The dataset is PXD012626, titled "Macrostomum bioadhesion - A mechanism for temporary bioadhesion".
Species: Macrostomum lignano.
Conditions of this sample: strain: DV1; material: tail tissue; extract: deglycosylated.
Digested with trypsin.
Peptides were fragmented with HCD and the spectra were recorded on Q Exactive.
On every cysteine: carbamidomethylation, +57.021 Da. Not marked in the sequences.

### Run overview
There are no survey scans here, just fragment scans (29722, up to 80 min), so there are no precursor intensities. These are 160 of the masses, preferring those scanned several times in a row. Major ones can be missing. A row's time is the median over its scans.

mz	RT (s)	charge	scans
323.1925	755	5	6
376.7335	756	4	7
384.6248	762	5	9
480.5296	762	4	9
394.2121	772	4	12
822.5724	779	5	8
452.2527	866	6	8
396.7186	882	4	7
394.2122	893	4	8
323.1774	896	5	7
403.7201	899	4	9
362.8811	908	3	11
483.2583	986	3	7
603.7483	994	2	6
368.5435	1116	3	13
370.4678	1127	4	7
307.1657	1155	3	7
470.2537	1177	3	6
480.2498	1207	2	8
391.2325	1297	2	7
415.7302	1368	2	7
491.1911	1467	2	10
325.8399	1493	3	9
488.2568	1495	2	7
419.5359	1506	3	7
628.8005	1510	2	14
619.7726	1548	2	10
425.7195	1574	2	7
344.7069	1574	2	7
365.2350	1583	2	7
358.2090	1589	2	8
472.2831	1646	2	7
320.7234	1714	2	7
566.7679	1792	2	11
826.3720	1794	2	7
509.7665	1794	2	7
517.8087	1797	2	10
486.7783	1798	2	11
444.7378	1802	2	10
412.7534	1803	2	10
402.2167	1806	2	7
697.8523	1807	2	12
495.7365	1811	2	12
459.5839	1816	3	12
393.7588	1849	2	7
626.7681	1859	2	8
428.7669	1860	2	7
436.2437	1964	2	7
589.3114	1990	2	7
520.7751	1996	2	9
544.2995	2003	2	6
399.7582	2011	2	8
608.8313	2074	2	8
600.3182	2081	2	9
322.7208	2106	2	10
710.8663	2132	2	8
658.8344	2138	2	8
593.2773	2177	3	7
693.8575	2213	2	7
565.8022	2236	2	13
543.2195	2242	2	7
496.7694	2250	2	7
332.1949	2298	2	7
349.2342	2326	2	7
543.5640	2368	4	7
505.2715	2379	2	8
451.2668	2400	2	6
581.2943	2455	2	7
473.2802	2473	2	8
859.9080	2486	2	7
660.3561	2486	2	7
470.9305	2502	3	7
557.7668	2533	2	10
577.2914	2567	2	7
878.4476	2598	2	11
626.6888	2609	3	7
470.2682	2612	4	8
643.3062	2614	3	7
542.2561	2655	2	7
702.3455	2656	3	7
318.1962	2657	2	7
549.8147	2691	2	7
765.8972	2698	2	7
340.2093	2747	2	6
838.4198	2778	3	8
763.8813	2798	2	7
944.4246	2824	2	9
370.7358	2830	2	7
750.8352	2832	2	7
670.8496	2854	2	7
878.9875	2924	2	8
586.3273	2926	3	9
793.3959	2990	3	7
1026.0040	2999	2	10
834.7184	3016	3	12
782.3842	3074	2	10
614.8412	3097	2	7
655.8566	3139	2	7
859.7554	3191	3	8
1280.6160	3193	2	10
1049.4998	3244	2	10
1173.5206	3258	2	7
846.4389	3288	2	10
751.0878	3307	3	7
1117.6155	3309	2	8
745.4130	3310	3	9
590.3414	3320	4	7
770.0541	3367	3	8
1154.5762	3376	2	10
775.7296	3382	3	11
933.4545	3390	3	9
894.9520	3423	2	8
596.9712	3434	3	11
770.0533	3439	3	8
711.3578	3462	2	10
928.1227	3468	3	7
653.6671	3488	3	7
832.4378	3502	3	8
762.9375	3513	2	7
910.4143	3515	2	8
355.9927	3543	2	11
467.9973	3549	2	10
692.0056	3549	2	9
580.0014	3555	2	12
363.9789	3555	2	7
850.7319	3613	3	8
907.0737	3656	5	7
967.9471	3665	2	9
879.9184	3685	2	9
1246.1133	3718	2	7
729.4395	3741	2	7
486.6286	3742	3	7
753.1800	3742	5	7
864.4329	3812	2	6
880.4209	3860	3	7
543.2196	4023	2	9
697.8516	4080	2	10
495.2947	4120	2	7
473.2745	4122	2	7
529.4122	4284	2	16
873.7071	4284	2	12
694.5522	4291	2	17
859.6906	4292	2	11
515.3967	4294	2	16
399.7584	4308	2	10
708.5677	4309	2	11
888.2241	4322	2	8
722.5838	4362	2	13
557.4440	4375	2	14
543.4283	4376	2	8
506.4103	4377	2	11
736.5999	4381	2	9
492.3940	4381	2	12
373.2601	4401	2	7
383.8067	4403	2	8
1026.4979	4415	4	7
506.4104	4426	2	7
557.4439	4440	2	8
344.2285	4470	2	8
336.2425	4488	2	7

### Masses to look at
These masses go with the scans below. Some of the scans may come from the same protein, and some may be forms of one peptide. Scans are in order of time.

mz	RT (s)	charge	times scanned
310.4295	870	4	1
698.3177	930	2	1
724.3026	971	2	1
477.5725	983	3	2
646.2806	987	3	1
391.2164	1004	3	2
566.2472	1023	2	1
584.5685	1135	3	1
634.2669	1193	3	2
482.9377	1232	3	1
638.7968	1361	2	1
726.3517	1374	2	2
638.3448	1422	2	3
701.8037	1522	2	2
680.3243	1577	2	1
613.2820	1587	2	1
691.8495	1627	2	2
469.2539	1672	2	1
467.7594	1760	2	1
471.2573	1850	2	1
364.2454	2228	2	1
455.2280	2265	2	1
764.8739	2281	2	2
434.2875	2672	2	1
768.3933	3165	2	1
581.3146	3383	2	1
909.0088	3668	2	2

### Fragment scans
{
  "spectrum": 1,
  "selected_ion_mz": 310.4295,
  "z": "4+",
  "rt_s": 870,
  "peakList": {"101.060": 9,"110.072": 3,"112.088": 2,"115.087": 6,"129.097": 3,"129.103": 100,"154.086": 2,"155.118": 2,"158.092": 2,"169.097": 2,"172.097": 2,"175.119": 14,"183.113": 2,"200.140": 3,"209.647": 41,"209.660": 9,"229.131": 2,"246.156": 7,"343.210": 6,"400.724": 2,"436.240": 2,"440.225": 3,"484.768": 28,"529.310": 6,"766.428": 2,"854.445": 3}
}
Ions assigned: imm. R-NH3 (112.088); a2 (115.087); y1-NH3 (158.092); y1 (175.119); y2-NH3 (229.131); y2 (246.156); y6 2+ (343.210); y7 2+ (400.724); y8 2+ (436.240); internal-PADR (440.225); y9 2+ (484.768); y5 (529.310); y8-NH3 (854.445)
Best hit: AAKPADRPSVAR (secure)
From: Dynein axonemal light chain 1 (A0A1I8I9X4)

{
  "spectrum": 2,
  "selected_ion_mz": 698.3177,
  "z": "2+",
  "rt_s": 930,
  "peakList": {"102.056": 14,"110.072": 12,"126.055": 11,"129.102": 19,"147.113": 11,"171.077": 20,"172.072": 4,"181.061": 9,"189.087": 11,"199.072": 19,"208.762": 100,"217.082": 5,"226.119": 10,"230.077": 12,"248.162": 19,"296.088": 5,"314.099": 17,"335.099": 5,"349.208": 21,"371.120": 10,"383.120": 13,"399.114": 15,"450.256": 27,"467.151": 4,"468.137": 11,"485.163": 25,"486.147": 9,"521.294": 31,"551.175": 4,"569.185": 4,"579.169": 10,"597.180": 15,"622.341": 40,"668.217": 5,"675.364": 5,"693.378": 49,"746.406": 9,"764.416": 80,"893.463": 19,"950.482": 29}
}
Ions assigned: a1 (102.056); y1-H2O (129.102); y1 (147.113); internal-NG (172.072); a2 (189.087); b2-H2O (199.072); b2 (217.082); internal-DN (230.077); y2 (248.162); b3-H2O (314.099); y3 (349.208); y4 (450.256); b5-H2O (485.163); b5-NH3 (486.147); y5 (521.294); y6 (622.341); y7-H2O (675.364); y7 (693.378); y8-H2O (746.406); y8 (764.416); y9 (893.463); y10 (950.482)
Best hit: ESDNGEAATATTTK (secure)
From: Nuclear migration protein nudC (BOX15_Mlig027477g1, A0A267FD95)

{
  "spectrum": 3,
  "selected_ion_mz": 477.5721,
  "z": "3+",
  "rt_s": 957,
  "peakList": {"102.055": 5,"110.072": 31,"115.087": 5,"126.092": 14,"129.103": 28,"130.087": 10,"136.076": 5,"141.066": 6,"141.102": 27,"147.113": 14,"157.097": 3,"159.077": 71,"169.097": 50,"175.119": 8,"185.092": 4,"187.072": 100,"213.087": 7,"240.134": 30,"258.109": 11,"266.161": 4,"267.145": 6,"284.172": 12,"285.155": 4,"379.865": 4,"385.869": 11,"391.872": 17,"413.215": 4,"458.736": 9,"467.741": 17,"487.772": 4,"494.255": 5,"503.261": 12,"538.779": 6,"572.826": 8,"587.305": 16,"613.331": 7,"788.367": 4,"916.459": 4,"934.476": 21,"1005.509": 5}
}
Ions assigned: imm. E (102.055); imm. H (110.072); y1-H2O (129.103); y1-NH3 (130.087); internal-AP-CO (141.102); y1 (147.113); internal-PS-CO (157.097); a2 (159.077); internal-AP (169.097); internal-PS (185.092); b2 (187.072); internal-AAP (240.134); b3 (258.109); y2-H2O (266.161); y2-NH3 (267.145); y2 (284.172); y11 3+ (391.872); y3 (413.215); y8-H2O 2+ (458.736); y8 2+ (467.741); y9-H2O 2+ (494.255); y9 2+ (503.261); y10 2+ (538.779); y11 2+ (587.305); y5 (613.331); y8-H2O (916.459); y8 (934.476); y9 (1005.509)
Best hit: DAAPAAPSHTVEHK (secure)
From: K Homology domain-containing protein (BOX15_Mlig029832g1, A0A267EKV0)

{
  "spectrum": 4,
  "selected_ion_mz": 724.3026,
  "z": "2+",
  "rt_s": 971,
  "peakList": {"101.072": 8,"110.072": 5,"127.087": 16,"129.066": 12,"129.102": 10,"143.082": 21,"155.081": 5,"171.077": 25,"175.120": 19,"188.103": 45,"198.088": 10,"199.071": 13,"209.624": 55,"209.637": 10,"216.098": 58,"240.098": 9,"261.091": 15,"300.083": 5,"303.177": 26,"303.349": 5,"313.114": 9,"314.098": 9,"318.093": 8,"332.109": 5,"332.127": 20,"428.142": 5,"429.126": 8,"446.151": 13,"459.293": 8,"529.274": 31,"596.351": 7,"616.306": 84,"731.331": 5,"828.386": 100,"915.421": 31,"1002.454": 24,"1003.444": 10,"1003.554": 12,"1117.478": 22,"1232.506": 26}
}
Ions assigned: imm. Q (101.072); y1 (175.120); a2 (188.103); b2-H2O (198.088); b2-NH3 (199.071); b2 (216.098); internal-DDS-H2O (300.083); y2 (303.177); b3-H2O (313.114); b3-NH3 (314.098); internal-DDS (318.093); internal-TDD (332.109); b4-H2O (428.142); b4-NH3 (429.126); b4 (446.151); y4 (529.274); y5 (616.306); y6 (731.331); y7 (828.386); y8 (915.421); y9 (1002.454); y10 (1117.478); y11 (1232.506)
Best hit: NTDDSSPDSPEQR (secure)
From: alkaline phosphatase (A0A1I8IPA2)

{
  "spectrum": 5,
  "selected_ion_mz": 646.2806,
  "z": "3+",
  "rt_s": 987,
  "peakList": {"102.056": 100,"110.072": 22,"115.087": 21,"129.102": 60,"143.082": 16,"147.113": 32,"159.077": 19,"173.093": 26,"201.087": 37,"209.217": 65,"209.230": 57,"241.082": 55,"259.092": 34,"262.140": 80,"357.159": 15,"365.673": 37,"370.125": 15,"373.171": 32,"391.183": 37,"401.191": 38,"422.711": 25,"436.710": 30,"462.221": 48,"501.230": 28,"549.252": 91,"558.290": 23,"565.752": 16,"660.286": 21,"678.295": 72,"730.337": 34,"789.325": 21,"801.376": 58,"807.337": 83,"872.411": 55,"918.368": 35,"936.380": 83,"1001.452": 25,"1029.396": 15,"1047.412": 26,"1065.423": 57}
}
Ions assigned: imm. E (102.056); internal-AA-CO (115.087); b2 2+ (129.102); internal-AA (143.082); y1 (147.113); internal-SA (159.077); internal-AE-CO (173.093); internal-AE (201.087); internal-EE-H2O (241.082); internal-EE (259.092); y2 (262.140); b7-NH3 2+ (357.159); b7 2+ (365.673); y3-H2O (373.171); y3 (391.183); b8 2+ (401.191); b9 2+ (436.710); y4 (462.221); b10 2+ (501.230); y5 (549.252); b5 (558.290); b11 2+ (565.752); y6-H2O (660.286); y6 (678.295); b7 (730.337); y7-H2O (789.325); b8 (801.376); y7 (807.337); b9 (872.411); y8-H2O (918.368); y8 (936.380); b10 (1001.452); y9-H2O (1047.412); y9 (1065.423)
Best hit: KKEGDGDAAEEEESAEDK (secure)
From: Nuclear migration protein nudC (BOX15_Mlig027477g1, A0A267FD95)

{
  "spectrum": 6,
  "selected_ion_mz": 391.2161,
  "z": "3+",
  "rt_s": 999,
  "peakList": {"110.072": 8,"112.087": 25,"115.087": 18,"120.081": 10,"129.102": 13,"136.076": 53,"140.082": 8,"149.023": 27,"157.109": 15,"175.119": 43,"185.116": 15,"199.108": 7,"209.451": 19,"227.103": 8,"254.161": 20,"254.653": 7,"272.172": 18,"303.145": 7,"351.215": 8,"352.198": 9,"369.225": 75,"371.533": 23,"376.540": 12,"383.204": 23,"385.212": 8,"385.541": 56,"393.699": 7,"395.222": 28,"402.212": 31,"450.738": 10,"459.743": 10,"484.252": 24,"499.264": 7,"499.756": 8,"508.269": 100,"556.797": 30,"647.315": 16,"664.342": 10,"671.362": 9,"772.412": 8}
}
Ions assigned: imm. R-NH3 (112.087); imm. Y (136.076); y1-H2O (157.109); y1 (175.119); y3 2+ (185.116); internal-PE-CO (199.108); internal-PE (227.103); b2 (254.161); y4-NH3 2+ (254.653); y2 (272.172); y3-H2O (351.215); y3-NH3 (352.198); y3 (369.225); b3 (383.204); parent-H2O 3+ (385.212); parent-NH3 3+ (385.541); b6-NH3 2+ (393.699); y6 2+ (395.222); b6 2+ (402.212); b7 2+ (450.738); y7 2+ (459.743); b4 (484.252); b8 2+ (499.264); y8-NH3 2+ (499.756); y8 2+ (508.269); b5 (647.315); y5-NH3 (671.362); y6-NH3 (772.412)
Best hit: RPETYRPPR (secure)
From: Large ribosomal subunit protein uL23 N-terminal domain-containing protein (BOX15_Mlig022537g1, A0A267G2U2)

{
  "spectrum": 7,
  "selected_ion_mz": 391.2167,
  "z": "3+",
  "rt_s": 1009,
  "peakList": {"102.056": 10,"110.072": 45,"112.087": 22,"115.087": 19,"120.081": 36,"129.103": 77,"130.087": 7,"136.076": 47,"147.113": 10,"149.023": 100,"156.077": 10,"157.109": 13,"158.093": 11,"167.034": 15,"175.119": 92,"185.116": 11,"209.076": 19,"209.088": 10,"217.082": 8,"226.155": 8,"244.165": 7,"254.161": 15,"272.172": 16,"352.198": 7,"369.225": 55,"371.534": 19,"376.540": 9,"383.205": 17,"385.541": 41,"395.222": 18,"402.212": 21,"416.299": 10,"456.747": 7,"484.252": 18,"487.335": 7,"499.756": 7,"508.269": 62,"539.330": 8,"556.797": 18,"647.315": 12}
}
The same precursor as scan 6 and at about the same time. Shared peaks include that scan's b5, b6 2+, y1, y2, y3, y3 2+, y6 2+ and y8 2+.
Ions assigned: imm. E (102.056); imm. R-NH3 (112.087); imm. Y (136.076); y1-H2O (157.109); y1-NH3 (158.093); y1 (175.119); y3 2+ (185.116); b2 (254.161); y2 (272.172); y3-NH3 (352.198); y3 (369.225); b3 (383.205); parent-NH3 3+ (385.541); y6 2+ (395.222); b6 2+ (402.212); b4 (484.252); y8-NH3 2+ (499.756); y8 2+ (508.269); b5 (647.315)
Best hit: RPETYRPPR (secure)
From: Large ribosomal subunit protein uL23 N-terminal domain-containing protein (BOX15_Mlig022537g1, A0A267G2U2)

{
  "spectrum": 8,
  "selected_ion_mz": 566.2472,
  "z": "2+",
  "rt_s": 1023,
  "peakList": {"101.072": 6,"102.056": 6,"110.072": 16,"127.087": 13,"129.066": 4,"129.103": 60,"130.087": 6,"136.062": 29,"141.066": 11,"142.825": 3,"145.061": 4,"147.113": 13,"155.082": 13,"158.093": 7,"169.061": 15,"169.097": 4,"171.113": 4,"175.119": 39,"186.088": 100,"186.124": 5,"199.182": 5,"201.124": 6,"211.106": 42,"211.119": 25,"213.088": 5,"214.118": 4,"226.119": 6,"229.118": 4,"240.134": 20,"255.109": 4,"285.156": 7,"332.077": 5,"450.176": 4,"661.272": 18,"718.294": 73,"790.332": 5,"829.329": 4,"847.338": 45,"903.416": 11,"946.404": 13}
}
Ions assigned: imm. E (102.056); internal-GP-CO (127.087); internal-GP (155.082); a2 (158.093); b2-NH3 (169.061); y1 (175.119); b2 (186.088); internal-NV-CO (186.124); internal-VE-CO (201.124); internal-VE-H2O (211.106); internal-NV (214.118); internal-VE (229.118); b3 (285.156); y3 (450.176); y5 (661.272); y6 (718.294); y7-H2O (829.329); y7 (847.338); y8 (946.404)
Best hit: ANVEGPNCDR (secure)
From: Ig-like domain-containing protein (A0A1I8JB44)

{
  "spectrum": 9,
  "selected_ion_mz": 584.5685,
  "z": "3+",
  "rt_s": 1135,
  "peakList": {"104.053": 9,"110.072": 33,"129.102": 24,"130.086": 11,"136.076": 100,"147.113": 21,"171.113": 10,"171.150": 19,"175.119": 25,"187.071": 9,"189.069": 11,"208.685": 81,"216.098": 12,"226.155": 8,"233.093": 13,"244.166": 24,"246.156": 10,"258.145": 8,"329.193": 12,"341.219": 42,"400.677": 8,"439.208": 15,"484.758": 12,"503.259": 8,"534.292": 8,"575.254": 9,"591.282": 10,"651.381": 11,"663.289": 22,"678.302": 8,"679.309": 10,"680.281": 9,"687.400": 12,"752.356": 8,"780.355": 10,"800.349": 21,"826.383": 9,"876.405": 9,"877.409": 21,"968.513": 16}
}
Ions assigned: imm. H (110.072); imm. Y (136.076); y1 (175.119); y3 (329.193); y7 2+ (400.677); y5 (503.259); y6 (663.289); y12 2+ (680.281); y7 (800.349)
Best hit: YNDGCNEVHCSSPGR (probable)
From: Pacifastin domain-containing protein (BOX15_Mlig003398g2, A0A267GPX3)

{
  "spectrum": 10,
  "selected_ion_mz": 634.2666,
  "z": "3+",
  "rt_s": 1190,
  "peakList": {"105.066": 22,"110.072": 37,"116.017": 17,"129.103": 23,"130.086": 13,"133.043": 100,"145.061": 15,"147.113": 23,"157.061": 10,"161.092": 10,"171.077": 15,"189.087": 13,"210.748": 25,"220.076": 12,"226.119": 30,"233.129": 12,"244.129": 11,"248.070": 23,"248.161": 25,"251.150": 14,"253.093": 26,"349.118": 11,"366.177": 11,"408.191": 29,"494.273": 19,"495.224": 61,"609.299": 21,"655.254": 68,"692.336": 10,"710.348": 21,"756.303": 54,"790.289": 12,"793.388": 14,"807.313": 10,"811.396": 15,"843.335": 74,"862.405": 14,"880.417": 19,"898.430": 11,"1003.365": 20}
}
Ions assigned: no ion series assigned
Best hit: no reliable match

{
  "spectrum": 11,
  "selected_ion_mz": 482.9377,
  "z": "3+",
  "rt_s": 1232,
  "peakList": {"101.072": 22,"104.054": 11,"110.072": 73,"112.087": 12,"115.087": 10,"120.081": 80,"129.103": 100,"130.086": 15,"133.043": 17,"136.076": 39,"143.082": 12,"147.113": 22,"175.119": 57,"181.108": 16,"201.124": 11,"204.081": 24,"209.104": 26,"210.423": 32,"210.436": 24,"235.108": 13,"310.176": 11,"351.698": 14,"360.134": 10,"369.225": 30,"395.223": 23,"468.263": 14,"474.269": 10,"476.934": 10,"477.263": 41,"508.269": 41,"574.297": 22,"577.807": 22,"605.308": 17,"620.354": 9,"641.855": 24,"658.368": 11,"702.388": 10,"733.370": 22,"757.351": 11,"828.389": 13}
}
Relative to scan 7, this peptide measures about 275.16 Da heavier. Shared peaks include that scan's y1, y3, y6 2+ and y8 2+. Shifted by that mass: that scan's b3 to 658.368 (b5 here).
Ions assigned: imm. R-NH3 (112.087); imm. F (120.081); imm. Y (136.076); y1 (175.119); y3 (369.225); y6 2+ (395.223); parent-H2O 3+ (476.934); parent-NH3 3+ (477.263); y8 2+ (508.269); y9-NH3 2+ (577.807); y10-NH3 2+ (641.855); b5 (658.368)
Best hit: FKRPETYRPPR (probable)
From: Large ribosomal subunit protein uL23 N-terminal domain-containing protein (BOX15_Mlig022537g1, A0A267G2U2)

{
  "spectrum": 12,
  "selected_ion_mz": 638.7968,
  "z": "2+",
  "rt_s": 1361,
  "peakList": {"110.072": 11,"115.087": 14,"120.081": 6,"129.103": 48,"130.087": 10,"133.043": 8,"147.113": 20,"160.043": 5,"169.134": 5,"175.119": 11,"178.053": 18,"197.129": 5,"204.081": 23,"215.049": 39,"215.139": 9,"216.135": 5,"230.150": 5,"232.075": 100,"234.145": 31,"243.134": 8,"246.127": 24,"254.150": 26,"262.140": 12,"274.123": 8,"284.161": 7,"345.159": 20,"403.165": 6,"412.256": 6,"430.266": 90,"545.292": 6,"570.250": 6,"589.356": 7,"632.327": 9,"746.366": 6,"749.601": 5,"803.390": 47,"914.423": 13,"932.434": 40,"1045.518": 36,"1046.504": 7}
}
Ions assigned: y1-H2O (129.103); y1-NH3 (130.087); imm. C(cam) (133.043); y1 (147.113); internal-PV-CO (169.134); internal-PV (197.129); a2 (204.081); internal-LE-CO (215.139); y2-H2O (216.135); b2 (232.075); y2 (234.145); internal-LE (243.134); internal-CL-CO (246.127); internal-CL (274.123); internal-PVS (284.161); b3 (345.159); internal-CLE (403.165); y4-H2O (412.256); y4 (430.266); y5 (545.292); y6 (632.327); y7 (746.366); y8 (803.390); y9-H2O (914.423); y9 (932.434); y10 (1045.518)
Best hit: ACLEGNSDPVSK (secure)
From: U-box domain-containing protein (BOX15_Mlig020657g3, A0A267FV62)

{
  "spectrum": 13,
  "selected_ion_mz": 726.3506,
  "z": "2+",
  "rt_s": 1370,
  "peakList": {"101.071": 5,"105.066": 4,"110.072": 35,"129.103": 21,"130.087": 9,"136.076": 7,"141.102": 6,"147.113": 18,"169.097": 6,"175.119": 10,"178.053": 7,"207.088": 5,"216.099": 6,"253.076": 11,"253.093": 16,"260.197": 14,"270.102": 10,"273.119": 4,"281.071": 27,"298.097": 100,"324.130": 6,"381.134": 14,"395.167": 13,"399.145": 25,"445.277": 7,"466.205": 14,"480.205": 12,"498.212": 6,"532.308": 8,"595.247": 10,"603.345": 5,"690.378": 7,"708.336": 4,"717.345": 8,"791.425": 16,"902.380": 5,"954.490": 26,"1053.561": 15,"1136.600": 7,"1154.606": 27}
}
Ions assigned: imm. Q (101.071); imm. H (110.072); y1-H2O (129.103); y1-NH3 (130.087); imm. Y (136.076); y1 (147.113); internal-ASG (216.099); y2 (260.197); a2 (270.102); internal-SGQ (273.119); b2 (298.097); b3-H2O (381.134); b3 (399.145); y4 (445.277); b4-H2O (480.205); b4 (498.212); y5 (532.308); y6 (603.345); y7 (690.378); parent-H2O 2+ (717.345); y8 (791.425); b8-H2O (902.380); y9 (954.490); y10 (1053.561); y11-H2O (1136.600); y11 (1154.606)
Best hit: CHTVYTSASGQLK (secure)
From: Secreted protein (A0A1I8IYT8)

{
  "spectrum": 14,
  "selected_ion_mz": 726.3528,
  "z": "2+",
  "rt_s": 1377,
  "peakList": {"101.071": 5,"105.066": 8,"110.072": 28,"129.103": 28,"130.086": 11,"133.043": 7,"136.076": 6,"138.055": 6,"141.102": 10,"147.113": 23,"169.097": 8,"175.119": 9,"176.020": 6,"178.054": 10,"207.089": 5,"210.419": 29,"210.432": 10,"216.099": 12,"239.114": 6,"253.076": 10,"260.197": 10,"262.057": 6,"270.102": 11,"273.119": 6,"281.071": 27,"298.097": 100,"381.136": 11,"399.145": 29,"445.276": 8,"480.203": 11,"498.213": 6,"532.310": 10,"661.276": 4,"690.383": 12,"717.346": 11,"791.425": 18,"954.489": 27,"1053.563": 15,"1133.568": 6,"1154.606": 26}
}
The same precursor as scan 13 and at about the same time. Recurring here: scan 13's y2, y4, y5, y7, y8, y9, y10 and y11.
Ions assigned: imm. Q (101.071); imm. H (110.072); y1-H2O (129.103); y1-NH3 (130.086); a1 (133.043); imm. Y (136.076); y1 (147.113); internal-ASG (216.099); internal-HT (239.114); y2 (260.197); a2 (270.102); internal-SGQ (273.119); b2 (298.097); b3-H2O (381.136); b3 (399.145); y4 (445.276); b4-H2O (480.203); b4 (498.213); y5 (532.310); b5 (661.276); y7 (690.383); parent-H2O 2+ (717.346); y8 (791.425); y9 (954.489); y10 (1053.563); y11 (1154.606)
Best hit: CHTVYTSASGQLK (secure)
From: Secreted protein (A0A1I8IYT8)

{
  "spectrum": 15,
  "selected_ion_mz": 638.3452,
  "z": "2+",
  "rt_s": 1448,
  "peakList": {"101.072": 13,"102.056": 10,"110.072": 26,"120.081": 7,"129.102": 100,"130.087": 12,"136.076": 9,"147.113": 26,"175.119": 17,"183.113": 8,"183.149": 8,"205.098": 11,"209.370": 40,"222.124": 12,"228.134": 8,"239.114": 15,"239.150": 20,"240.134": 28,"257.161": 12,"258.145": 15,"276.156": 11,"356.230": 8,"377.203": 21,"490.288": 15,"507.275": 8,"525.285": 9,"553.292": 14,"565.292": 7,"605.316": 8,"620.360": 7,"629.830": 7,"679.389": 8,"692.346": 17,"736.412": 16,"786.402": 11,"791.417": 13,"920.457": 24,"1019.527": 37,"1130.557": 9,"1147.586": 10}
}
Ions assigned: imm. Q (101.072); imm. E (102.056); y1-H2O (129.102); y1-NH3 (130.087); y1 (147.113); internal-QV (228.134); b2-H2O (239.150); b2-NH3 (240.134); b2 (257.161); y2-H2O (258.145); y2 (276.156); b3 (356.230); y3 (377.203); y4 (490.288); b10 2+ (565.292); y5 (605.316); parent-NH3 2+ (629.830); y6 (692.346); b7 (786.402); y7 (791.417); y8 (920.457); y9 (1019.527); y10-NH3 (1130.557); y10 (1147.586)
Best hit: KQVEVSDITEK (secure)
From: RIIa domain-containing protein (BOX15_Mlig029479g1, A0A267DXF6)

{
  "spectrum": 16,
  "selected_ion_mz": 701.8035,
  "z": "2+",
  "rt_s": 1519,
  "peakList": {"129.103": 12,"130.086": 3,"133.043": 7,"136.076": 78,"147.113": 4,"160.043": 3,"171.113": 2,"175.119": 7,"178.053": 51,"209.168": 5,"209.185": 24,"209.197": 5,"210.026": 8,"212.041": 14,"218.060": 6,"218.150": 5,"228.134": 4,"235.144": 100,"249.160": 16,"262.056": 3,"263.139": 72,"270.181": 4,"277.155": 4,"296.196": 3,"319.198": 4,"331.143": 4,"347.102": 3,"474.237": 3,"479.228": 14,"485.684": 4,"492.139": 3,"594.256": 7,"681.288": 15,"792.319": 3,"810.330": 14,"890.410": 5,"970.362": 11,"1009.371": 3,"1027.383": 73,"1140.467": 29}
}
Ions assigned: y1-H2O (129.103); y1-NH3 (130.086); imm. C(cam) (133.043); imm. Y (136.076); y1 (147.113); internal-IG (171.113); internal-GC (218.060); y2 (218.150); a2 (235.144); internal-YI-CO (249.160); b2 (263.139); internal-YI (277.155); y3 (319.198); internal-IGC (331.143); internal-GCE (347.102); y4 (479.228); y8 2+ (485.684); internal-CESD (492.139); y5 (594.256); y6 (681.288); y7-H2O (792.319); y7 (810.330); y8 (970.362); y9-H2O (1009.371); y9 (1027.383); y10 (1140.467)
Best hit: VYIGCESDCTAK (secure)
From: Secreted protein (A0A1I8IYT8)

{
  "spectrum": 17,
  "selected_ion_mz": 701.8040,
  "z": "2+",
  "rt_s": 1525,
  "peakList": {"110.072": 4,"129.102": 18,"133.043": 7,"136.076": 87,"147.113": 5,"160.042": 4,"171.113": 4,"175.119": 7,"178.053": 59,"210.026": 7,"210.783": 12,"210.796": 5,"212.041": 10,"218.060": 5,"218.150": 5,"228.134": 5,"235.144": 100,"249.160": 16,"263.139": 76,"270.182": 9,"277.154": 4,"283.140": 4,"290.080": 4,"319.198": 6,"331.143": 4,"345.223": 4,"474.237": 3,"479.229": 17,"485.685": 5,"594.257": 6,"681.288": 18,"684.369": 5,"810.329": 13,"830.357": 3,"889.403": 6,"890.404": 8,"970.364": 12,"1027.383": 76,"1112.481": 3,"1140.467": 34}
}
The same precursor as scan 16 and at about the same time. Shared peaks include scan 16's y4, y5, y6, y7, y8, y8 2+, y9 and y10.
Ions assigned: y1-H2O (129.102); imm. C(cam) (133.043); imm. Y (136.076); y1 (147.113); internal-IG (171.113); internal-GC (218.060); y2 (218.150); a2 (235.144); internal-YI-CO (249.160); b2 (263.139); internal-YI (277.154); internal-CE (290.080); y3 (319.198); internal-IGC (331.143); y4 (479.229); y8 2+ (485.685); y5 (594.257); y6 (681.288); y7 (810.329); y8 (970.364); y9 (1027.383); y10 (1140.467)
Best hit: VYIGCESDCTAK (secure)
From: Secreted protein (A0A1I8IYT8)

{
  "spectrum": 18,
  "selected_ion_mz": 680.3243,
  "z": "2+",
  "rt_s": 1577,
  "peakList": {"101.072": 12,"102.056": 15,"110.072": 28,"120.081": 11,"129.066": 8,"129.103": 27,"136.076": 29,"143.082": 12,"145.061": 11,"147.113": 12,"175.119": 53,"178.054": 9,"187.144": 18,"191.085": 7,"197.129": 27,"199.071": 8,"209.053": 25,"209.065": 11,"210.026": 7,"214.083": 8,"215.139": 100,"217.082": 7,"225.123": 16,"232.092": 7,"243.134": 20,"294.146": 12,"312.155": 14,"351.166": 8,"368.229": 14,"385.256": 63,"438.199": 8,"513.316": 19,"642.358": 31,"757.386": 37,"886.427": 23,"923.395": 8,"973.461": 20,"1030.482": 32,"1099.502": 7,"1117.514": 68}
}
Ions assigned: imm. Q (101.072); a1 (102.056); internal-SG (145.061); y1 (175.119); internal-SE-H2O (199.071); internal-SGS-H2O (214.083); a2 (215.139); internal-SE (217.082); b2-H2O (225.123); internal-SGS (232.092); b2 (243.134); b3-H2O (312.155); y3-NH3 (368.229); y3 (385.256); y4 (513.316); y5 (642.358); y6 (757.386); y7 (886.427); y8 (973.461); y9 (1030.482); y10-H2O (1099.502); y10 (1117.514)
Best hit: ELSGSEDEQPLR (secure)
From: U-box domain-containing protein (BOX15_Mlig020657g3, A0A267FV62)

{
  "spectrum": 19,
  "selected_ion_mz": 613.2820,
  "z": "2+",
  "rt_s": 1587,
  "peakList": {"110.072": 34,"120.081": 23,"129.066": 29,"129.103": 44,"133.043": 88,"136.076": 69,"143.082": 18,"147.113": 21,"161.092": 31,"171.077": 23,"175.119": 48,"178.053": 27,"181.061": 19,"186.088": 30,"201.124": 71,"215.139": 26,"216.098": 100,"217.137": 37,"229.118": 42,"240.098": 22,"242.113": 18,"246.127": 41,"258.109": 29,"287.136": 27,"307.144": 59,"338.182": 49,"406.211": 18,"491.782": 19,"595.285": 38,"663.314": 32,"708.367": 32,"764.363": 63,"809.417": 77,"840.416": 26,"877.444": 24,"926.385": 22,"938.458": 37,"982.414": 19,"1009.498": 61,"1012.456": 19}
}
Ions assigned: y1-H2O (129.103); imm. C(cam) (133.043); y1 (147.113); a2 (161.092); b2-H2O (171.077); y2 (307.144); y3 (406.211); y6 (663.314); y7 (764.363); y8 (877.444)
Best hit: TSCLTAADVCK (secure)
From: Pacifastin domain-containing protein (BOX15_Mlig003398g2, A0A267GPX3)

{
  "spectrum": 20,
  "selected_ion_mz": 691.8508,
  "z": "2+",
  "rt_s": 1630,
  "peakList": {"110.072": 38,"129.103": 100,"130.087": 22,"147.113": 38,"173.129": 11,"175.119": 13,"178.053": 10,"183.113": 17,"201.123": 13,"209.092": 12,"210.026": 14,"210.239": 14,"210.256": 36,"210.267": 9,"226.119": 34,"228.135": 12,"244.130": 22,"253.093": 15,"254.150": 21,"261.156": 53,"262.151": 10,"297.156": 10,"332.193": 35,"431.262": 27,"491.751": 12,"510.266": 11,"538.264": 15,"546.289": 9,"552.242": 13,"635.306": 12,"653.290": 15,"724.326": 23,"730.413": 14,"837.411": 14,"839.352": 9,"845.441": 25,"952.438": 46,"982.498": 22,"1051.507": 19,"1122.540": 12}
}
Ions assigned: imm. H (110.072); y1-H2O (129.103); y1-NH3 (130.087); y1 (147.113); a2 (173.129); b2-H2O (183.113); b2 (201.123); y2-NH3 (244.130); internal-HD (253.093); b3-H2O (254.150); y2 (261.156); y3 (332.193); y4 (431.262); y9 2+ (491.751); a5 (510.266); b5 (538.264); y5 (546.289); y12 2+ (635.306); b6 (653.290); b7 (724.326); y7 (730.413); b8 (837.411); y8 (845.441); b9 (952.438); y9 (982.498); b10 (1051.507); b11 (1122.540)
Best hit: LSAEHDALDVANK (secure)
From: Large ribosomal subunit protein uL23 N-terminal domain-containing protein (BOX15_Mlig022537g1, A0A267G2U2)

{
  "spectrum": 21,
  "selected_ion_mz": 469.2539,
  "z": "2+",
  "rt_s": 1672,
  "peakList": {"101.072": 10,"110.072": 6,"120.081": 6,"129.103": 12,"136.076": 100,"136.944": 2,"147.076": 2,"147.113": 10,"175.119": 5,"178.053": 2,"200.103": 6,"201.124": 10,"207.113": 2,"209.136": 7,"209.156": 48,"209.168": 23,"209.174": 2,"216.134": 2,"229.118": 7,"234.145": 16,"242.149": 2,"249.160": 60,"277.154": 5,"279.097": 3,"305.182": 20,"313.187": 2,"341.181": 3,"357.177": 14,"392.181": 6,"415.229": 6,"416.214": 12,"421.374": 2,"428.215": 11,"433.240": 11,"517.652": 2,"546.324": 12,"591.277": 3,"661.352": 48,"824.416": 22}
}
Ions assigned: imm. Q (101.072); y1-H2O (129.103); imm. Y (136.076); y1 (147.113); internal-QA (200.103); internal-DI-CO (201.124); y2-H2O (216.134); internal-DI (229.118); y2 (234.145); internal-IQ (242.149); a2 (249.160); b2 (277.154); internal-YD (279.097); y3 (305.182); internal-IQA (313.187); internal-DIQ (357.177); b3 (392.181); y4-H2O (415.229); y4-NH3 (416.214); internal-DIQA (428.215); y4 (433.240); y5 (546.324); y6 (661.352); y7 (824.416)
Best hit: LYDIQASK (secure)
From: Large ribosomal subunit protein uL23 N-terminal domain-containing protein (BOX15_Mlig022537g1, A0A267G2U2)

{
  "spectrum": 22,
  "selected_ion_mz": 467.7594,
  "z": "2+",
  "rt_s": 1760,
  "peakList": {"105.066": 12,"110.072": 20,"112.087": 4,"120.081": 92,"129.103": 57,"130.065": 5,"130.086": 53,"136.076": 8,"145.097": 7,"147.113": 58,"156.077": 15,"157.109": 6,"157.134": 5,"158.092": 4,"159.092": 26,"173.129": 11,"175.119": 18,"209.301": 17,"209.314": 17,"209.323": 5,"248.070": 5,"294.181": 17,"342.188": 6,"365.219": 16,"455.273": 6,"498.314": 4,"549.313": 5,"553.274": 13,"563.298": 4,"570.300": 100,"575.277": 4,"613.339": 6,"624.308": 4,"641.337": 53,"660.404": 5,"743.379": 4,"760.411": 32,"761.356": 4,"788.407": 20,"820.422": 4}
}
Ions assigned: imm. R-NH3 (112.087); imm. F (120.081); y1-H2O (129.103); y1-NH3 (130.086); y1 (147.113); y2 (294.181); b3 (342.188); y3 (365.219); b4 (455.273); b5-NH3 (553.274); b5 (570.300); a6 (613.339); b6-NH3 (624.308); b6 (641.337); a7 (760.411); b7 (788.407)
Best hit: RNALDAFK (secure)
From: Large ribosomal subunit protein uL23 N-terminal domain-containing protein (BOX15_Mlig022537g1, A0A267G2U2)

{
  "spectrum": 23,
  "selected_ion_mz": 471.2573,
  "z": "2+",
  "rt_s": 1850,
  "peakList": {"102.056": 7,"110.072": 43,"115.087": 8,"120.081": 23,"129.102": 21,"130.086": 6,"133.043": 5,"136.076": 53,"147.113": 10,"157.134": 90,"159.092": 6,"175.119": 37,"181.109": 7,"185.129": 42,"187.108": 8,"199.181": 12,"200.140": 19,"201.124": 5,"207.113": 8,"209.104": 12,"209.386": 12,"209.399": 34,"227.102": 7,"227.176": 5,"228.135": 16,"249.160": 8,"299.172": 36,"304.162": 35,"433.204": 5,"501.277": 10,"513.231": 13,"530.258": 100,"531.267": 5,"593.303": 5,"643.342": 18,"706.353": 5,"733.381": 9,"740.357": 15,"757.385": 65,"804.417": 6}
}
Ions assigned: imm. E (102.056); a2 (157.134); y1 (175.119); b2 (185.129); internal-LN-CO (200.140); internal-PE (227.102); internal-LN (228.135); b3 (299.172); y2 (304.162); y3 (433.204); y4-NH3 (513.231); y4 (530.258); y5 (643.342); y6-NH3 (740.357); y6 (757.385)
Best hit: ALNLPEER (secure)
From: RIIa domain-containing protein (BOX15_Mlig029479g1, A0A267DXF6)

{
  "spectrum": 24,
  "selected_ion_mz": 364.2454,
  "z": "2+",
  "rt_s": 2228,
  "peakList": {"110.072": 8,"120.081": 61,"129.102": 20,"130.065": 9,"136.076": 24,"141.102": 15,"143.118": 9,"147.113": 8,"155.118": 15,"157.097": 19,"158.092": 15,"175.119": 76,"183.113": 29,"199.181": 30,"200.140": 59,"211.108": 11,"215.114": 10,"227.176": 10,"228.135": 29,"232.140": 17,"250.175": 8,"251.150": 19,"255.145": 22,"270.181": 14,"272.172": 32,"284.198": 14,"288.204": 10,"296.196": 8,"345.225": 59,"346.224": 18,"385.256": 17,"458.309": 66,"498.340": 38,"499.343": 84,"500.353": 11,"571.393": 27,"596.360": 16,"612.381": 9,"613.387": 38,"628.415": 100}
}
Ions assigned: a2 (129.102); b2 (157.097); y1-NH3 (158.092); y1 (175.119); y2-NH3 (215.114); y2 (232.140); b3 (270.181); internal-GLL (284.198); y3 (345.225); y4 (458.309); y5 (571.393); y6 (628.415)
Best hit: VGLLIGR (probable)
From: K Homology domain-containing protein (BOX15_Mlig029832g1, A0A267EKV0)

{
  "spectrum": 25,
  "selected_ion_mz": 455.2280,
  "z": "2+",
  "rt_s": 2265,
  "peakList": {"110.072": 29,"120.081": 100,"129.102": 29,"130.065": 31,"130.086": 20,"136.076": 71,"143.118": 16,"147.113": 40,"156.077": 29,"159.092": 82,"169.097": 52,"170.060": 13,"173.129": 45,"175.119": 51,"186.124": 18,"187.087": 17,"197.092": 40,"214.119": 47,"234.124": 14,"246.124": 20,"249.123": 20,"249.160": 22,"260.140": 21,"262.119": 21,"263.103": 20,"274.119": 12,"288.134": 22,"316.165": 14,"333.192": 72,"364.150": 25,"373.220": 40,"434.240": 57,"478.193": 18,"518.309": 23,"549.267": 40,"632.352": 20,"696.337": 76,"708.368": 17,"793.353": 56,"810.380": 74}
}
Ions assigned: imm. F (120.081); y1-H2O (129.102); y1-NH3 (130.086); y1 (147.113); imm. W (159.092); a2 (186.124); b2-NH3 (197.092); b2 (214.119); internal-NF-CO (234.124); internal-TW-CO (260.140); internal-NF (262.119); internal-FD (263.103); internal-TW (288.134); y2-NH3 (316.165); y2 (333.192); internal-FDT (364.150); y3 (434.240); internal-NFDT (478.193); y4 (549.267); y5 (696.337); y6-NH3 (793.353); y6 (810.380)
Best hit: VNFDTWK (secure)
From: RIIa domain-containing protein (BOX15_Mlig029479g1, A0A267DXF6)

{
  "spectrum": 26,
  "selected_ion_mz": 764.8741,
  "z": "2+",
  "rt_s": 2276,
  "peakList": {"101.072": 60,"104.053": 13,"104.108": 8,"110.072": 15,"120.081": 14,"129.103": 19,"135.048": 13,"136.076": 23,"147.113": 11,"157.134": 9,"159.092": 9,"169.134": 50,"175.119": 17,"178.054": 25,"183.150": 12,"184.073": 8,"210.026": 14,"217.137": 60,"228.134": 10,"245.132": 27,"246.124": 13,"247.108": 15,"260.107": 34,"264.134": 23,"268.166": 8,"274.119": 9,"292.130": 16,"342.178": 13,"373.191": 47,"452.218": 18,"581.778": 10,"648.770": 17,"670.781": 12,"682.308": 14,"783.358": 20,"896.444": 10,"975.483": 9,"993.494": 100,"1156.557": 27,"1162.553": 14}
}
Ions assigned: imm. Q (101.072); imm. M (104.053); y1-H2O (129.103); imm. Y (136.076); y1 (147.113); a2 (217.137); b2 (245.132); internal-MQ (260.107); internal-QY-CO (264.134); internal-QY (292.130); b3 (373.191); y4 (452.218); y6 (682.308); y7 (783.358); y8 (896.444); y9-H2O (975.483); y9 (993.494); y10 (1156.557)
Best hit: IMQYPLTTESSMK (secure)
From: Large ribosomal subunit protein uL23 N-terminal domain-containing protein (BOX15_Mlig022537g1, A0A267G2U2)

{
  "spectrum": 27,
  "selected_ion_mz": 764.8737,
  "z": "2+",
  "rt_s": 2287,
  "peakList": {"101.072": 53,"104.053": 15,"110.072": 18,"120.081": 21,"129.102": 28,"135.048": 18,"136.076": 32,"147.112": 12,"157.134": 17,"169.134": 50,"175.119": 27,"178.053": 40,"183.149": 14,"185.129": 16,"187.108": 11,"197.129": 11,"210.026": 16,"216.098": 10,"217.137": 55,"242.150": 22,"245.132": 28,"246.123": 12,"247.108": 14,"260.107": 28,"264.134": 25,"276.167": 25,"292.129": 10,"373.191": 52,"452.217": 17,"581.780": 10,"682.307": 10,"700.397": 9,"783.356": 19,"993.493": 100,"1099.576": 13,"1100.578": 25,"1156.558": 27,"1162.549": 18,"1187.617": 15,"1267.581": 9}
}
The same precursor as scan 26 and at about the same time. Recurring here: scan 26's b2, b3, y1, y4, y6, y7, y9 and y10.
Ions assigned: imm. Q (101.072); imm. M (104.053); y1-H2O (129.102); imm. Y (136.076); y1 (147.112); a2 (217.137); b2 (245.132); b3 (373.191); y4 (452.217); y6 (682.307); y7 (783.356); y9 (993.493); y10 (1156.558); y11-NH3 (1267.581)
Best hit: IMQYPLTTESSMK (secure)
From: Large ribosomal subunit protein uL23 N-terminal domain-containing protein (BOX15_Mlig022537g1, A0A267G2U2)

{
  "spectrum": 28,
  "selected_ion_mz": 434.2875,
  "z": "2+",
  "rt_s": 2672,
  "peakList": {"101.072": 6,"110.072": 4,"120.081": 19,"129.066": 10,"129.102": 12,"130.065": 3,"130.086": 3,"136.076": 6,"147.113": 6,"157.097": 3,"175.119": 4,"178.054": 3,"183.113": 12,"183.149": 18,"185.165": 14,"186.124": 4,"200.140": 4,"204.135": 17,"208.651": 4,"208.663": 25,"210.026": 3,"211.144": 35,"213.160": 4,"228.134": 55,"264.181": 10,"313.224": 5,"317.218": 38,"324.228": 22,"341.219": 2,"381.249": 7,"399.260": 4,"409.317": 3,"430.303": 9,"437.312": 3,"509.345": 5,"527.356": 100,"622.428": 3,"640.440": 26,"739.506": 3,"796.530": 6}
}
Ions assigned: a2 (101.072); b2 (129.066); y1-H2O (129.102); y1-NH3 (130.086); y1 (147.113); internal-GV (157.097); internal-IP-CO (183.149); internal-VI-CO (185.165); y2-H2O (186.124); a3 (200.140); y2 (204.135); internal-IP (211.144); internal-VI (213.160); b3 (228.134); y5 2+ (264.181); a4 (313.224); y3 (317.218); internal-IPL (324.228); b4 (341.219); internal-PLLG (381.249); y4 (430.303); internal-IPLL (437.312); y5 (527.356); y6 (640.440); y7 (739.506); y8 (796.530)
Best hit: AGVIPLLGK (secure)
From: U-box domain-containing protein (BOX15_Mlig020657g3, A0A267FV62)

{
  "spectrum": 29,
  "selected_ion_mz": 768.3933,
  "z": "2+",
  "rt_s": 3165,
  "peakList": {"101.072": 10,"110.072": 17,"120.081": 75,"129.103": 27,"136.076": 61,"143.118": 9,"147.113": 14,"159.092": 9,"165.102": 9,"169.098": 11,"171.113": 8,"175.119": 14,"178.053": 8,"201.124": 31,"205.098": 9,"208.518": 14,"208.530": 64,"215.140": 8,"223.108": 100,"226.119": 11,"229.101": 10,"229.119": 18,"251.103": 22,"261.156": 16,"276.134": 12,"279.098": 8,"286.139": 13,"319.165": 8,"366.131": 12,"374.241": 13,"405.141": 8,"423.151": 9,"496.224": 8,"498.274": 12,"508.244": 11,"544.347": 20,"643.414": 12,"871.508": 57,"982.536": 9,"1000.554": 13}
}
Ions assigned: y1-H2O (129.103); imm. Y (136.076); internal-GL-CO (143.118); y1 (147.113); internal-GL (171.113); a2 (223.108); internal-PM (229.101); b2 (251.103); y2 (261.156); internal-YD (279.098); internal-DGL (286.139); b3 (366.131); y3 (374.241); b4-H2O (405.141); b4 (423.151); internal-PMVGL (498.274); y5 (544.347); y6 (643.414); y8 (871.508); y9-H2O (982.536); y9 (1000.554)
Best hit: SYDGLEPMVGLLNK (secure)
From: U-box domain-containing protein (BOX15_Mlig020657g3, A0A267FV62)

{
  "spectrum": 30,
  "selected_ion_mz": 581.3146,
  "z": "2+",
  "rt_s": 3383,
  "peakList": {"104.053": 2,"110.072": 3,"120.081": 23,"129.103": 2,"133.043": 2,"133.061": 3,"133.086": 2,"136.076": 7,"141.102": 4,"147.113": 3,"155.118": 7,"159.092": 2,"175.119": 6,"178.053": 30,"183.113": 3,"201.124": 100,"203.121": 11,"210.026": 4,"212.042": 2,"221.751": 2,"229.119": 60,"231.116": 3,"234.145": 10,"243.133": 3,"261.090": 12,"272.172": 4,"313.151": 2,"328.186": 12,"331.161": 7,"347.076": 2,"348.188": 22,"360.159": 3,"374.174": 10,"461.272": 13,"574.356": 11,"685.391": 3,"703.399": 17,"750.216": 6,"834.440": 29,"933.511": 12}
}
Ions assigned: imm. M (104.053); y1-H2O (129.103); y1 (147.113); a2 (201.124); internal-VM-CO (203.121); b2 (229.119); internal-VM (231.116); y2 (234.145); internal-EL (243.133); internal-ME (261.090); b3 (328.186); y3-NH3 (331.161); y3 (348.188); internal-VME (360.159); internal-MEL (374.174); y4 (461.272); y5 (574.356); y6-H2O (685.391); y6 (703.399); y7 (834.440); y8 (933.511)
Best hit: DLVMELLNSK (secure)
From: K Homology domain-containing protein (BOX15_Mlig029832g1, A0A267EKV0)

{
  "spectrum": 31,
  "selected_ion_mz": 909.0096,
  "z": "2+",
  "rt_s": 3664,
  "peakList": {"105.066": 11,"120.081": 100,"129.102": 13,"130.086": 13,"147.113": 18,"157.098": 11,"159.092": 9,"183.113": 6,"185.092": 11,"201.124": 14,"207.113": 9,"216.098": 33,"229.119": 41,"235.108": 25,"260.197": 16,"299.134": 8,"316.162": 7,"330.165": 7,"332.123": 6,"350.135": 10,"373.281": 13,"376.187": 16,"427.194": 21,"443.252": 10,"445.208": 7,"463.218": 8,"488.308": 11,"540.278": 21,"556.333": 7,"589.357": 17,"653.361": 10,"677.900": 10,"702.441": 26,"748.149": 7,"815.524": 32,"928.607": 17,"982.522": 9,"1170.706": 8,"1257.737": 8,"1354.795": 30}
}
Ions assigned: imm. F (120.081); y1-H2O (129.102); y1-NH3 (130.086); y1 (147.113); internal-SP-CO (157.098); internal-SP (185.092); a2 (201.124); internal-FS-CO (207.113); b2 (229.119); internal-FS (235.108); y2 (260.197); internal-PSN (299.134); internal-LTD (330.165); internal-DFS-H2O (332.123); internal-DFS (350.135); y3 (373.281); b3 (376.187); internal-PSNQ (427.194); internal-ILTD (443.252); b4-H2O (445.208); b4 (463.218); y4 (488.308); internal-PSNQI (540.278); y5 (589.357); internal-PSNQII (653.361); y12 2+ (677.900); y6 (702.441); y7 (815.524); y8 (928.607); y10 (1170.706); y11 (1257.737); y12 (1354.795)
Best hit: LDFSPSNQIILTDILK (secure)
From: U-box domain-containing protein (BOX15_Mlig020657g3, A0A267FV62)

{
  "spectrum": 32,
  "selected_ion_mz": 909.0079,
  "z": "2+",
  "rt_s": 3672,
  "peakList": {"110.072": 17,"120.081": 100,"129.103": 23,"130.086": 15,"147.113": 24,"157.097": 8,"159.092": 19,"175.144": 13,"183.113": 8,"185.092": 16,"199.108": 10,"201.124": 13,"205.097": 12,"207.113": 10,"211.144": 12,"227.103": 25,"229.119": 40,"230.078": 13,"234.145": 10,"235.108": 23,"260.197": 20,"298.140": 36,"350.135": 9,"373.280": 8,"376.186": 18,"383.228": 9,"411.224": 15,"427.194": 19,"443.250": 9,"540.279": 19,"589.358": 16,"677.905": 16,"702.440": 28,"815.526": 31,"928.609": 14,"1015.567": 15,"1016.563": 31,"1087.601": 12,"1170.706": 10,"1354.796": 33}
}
Same precursor as scan 31 and at about the same time. Recurring here: scan 31's y3, y5, y6, y7, y8, y10, y12 and y12 2+.
Ions assigned: imm. F (120.081); y1-H2O (129.103); y1-NH3 (130.086); y1 (147.113); internal-SP-CO (157.097); internal-SP (185.092); a2 (201.124); internal-FS-CO (207.113); b2 (229.119); internal-FS (235.108); y2 (260.197); internal-DFS (350.135); y3 (373.280); b3 (376.186); internal-PSNQ (427.194); internal-ILTD (443.250); internal-PSNQI (540.279); y5 (589.358); y12 2+ (677.905); y6 (702.440); y7 (815.526); y8 (928.609); y10 (1170.706); y12 (1354.796)
Best hit: LDFSPSNQIILTDILK (secure)
From: U-box domain-containing protein (BOX15_Mlig020657g3, A0A267FV62)

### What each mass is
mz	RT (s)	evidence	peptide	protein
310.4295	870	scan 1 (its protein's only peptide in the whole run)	AAKPADRPSVAR	Dynein axonemal light chain 1 (A0A1I8I9X4) (rests on one peptide)
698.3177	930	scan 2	ESDNGEAATATTTK	Nuclear migration protein nudC (A0A267FD95)
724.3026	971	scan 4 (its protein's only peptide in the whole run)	NTDDSSPDSPEQR	alkaline phosphatase (A0A1I8IPA2) (rests on one peptide)
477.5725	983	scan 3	DAAPAAPSHTVEHK	K Homology domain-containing protein (A0A267EKV0)
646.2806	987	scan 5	KKEGDGDAAEEEESAEDK	Nuclear migration protein nudC (A0A267FD95)
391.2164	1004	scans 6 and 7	RPETYRPPR	Large ribosomal subunit protein uL23 N-terminal domain-containing protein (A0A267G2U2)
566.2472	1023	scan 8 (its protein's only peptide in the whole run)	ANVEGPNCDR	Ig-like domain-containing protein (A0A1I8JB44) (rests on one peptide)
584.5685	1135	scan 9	YNDGCNEVHCSSPGR	Pacifastin domain-containing protein (A0A267GPX3)
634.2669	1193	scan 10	no label	-
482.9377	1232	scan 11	FKRPETYRPPR	Large ribosomal subunit protein uL23 N-terminal domain-containing protein (A0A267G2U2)
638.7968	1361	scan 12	ACLEGNSDPVSK	U-box domain-containing protein (A0A267FV62)
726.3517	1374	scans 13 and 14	CHTVYTSASGQLK	Secreted protein (A0A1I8IYT8)
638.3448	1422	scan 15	KQVEVSDITEK	RIIa domain-containing protein (A0A267DXF6)
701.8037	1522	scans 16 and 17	VYIGCESDCTAK	Secreted protein (A0A1I8IYT8)
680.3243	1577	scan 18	ELSGSEDEQPLR	U-box domain-containing protein (A0A267FV62)
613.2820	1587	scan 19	TSCLTAADVCK	Pacifastin domain-containing protein (A0A267GPX3)
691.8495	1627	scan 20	LSAEHDALDVANK	Large ribosomal subunit protein uL23 N-terminal domain-containing protein (A0A267G2U2)
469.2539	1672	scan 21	LYDIQASK	Large ribosomal subunit protein uL23 N-terminal domain-containing protein (A0A267G2U2)
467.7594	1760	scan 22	RNALDAFK	Large ribosomal subunit protein uL23 N-terminal domain-containing protein (A0A267G2U2)
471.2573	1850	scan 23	ALNLPEER	RIIa domain-containing protein (A0A267DXF6)
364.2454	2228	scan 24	VGLLIGR	K Homology domain-containing protein (A0A267EKV0)
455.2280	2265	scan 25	VNFDTWK	RIIa domain-containing protein (A0A267DXF6)
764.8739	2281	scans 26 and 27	IMQYPLTTESSMK	Large ribosomal subunit protein uL23 N-terminal domain-containing protein (A0A267G2U2)
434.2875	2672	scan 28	AGVIPLLGK	U-box domain-containing protein (A0A267FV62)
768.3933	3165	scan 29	SYDGLEPMVGLLNK	U-box domain-containing protein (A0A267FV62)
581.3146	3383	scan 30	DLVMELLNSK	K Homology domain-containing protein (A0A267EKV0)
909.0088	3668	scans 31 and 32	LDFSPSNQIILTDILK	U-box domain-containing protein (A0A267FV62)

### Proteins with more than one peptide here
- Scans 2 and 5: 2 peptides of Nuclear migration protein nudC (BOX15_Mlig027477g1, A0A267FD95). These scans cover residues 143-174 of its 347 residues.
- Scans 3, 24 and 30: 3 peptides of K Homology domain-containing protein (BOX15_Mlig029832g1, A0A267EKV0). These scans cover residues 126-139, 230-236 and 282-291 of its 674 residues.
- Scans 6, 7, 11, 20, 21, 22, 26 and 27: 6 peptides of Large ribosomal subunit protein uL23 N-terminal domain-containing protein (BOX15_Mlig022537g1, A0A267G2U2). These scans cover residues 28-38, 50-70, 98-105 and 122-134 of its 138 residues.
- Scans 9 and 19: 2 peptides of Pacifastin domain-containing protein (BOX15_Mlig003398g2, A0A267GPX3). These scans cover residues 260-274 and 312-322 of its 375 residues.
- Scans 12, 18, 28, 29, 31 and 32: 5 peptides of U-box domain-containing protein (BOX15_Mlig020657g3, A0A267FV62). These scans cover residues 25-40, 130-141, 223-234, 607-615 and 688-701 of its 1039 residues.
- Scans 13, 14, 16 and 17: 2 peptides of Secreted protein (A0A1I8IYT8). These scans cover residues 61-73 and 151-162 of its 453 residues.
- Scans 15, 23 and 25: 3 peptides of RIIa domain-containing protein (BOX15_Mlig029479g1, A0A267DXF6). These scans cover residues 107-117, 120-127 and 180-186 of its 236 residues.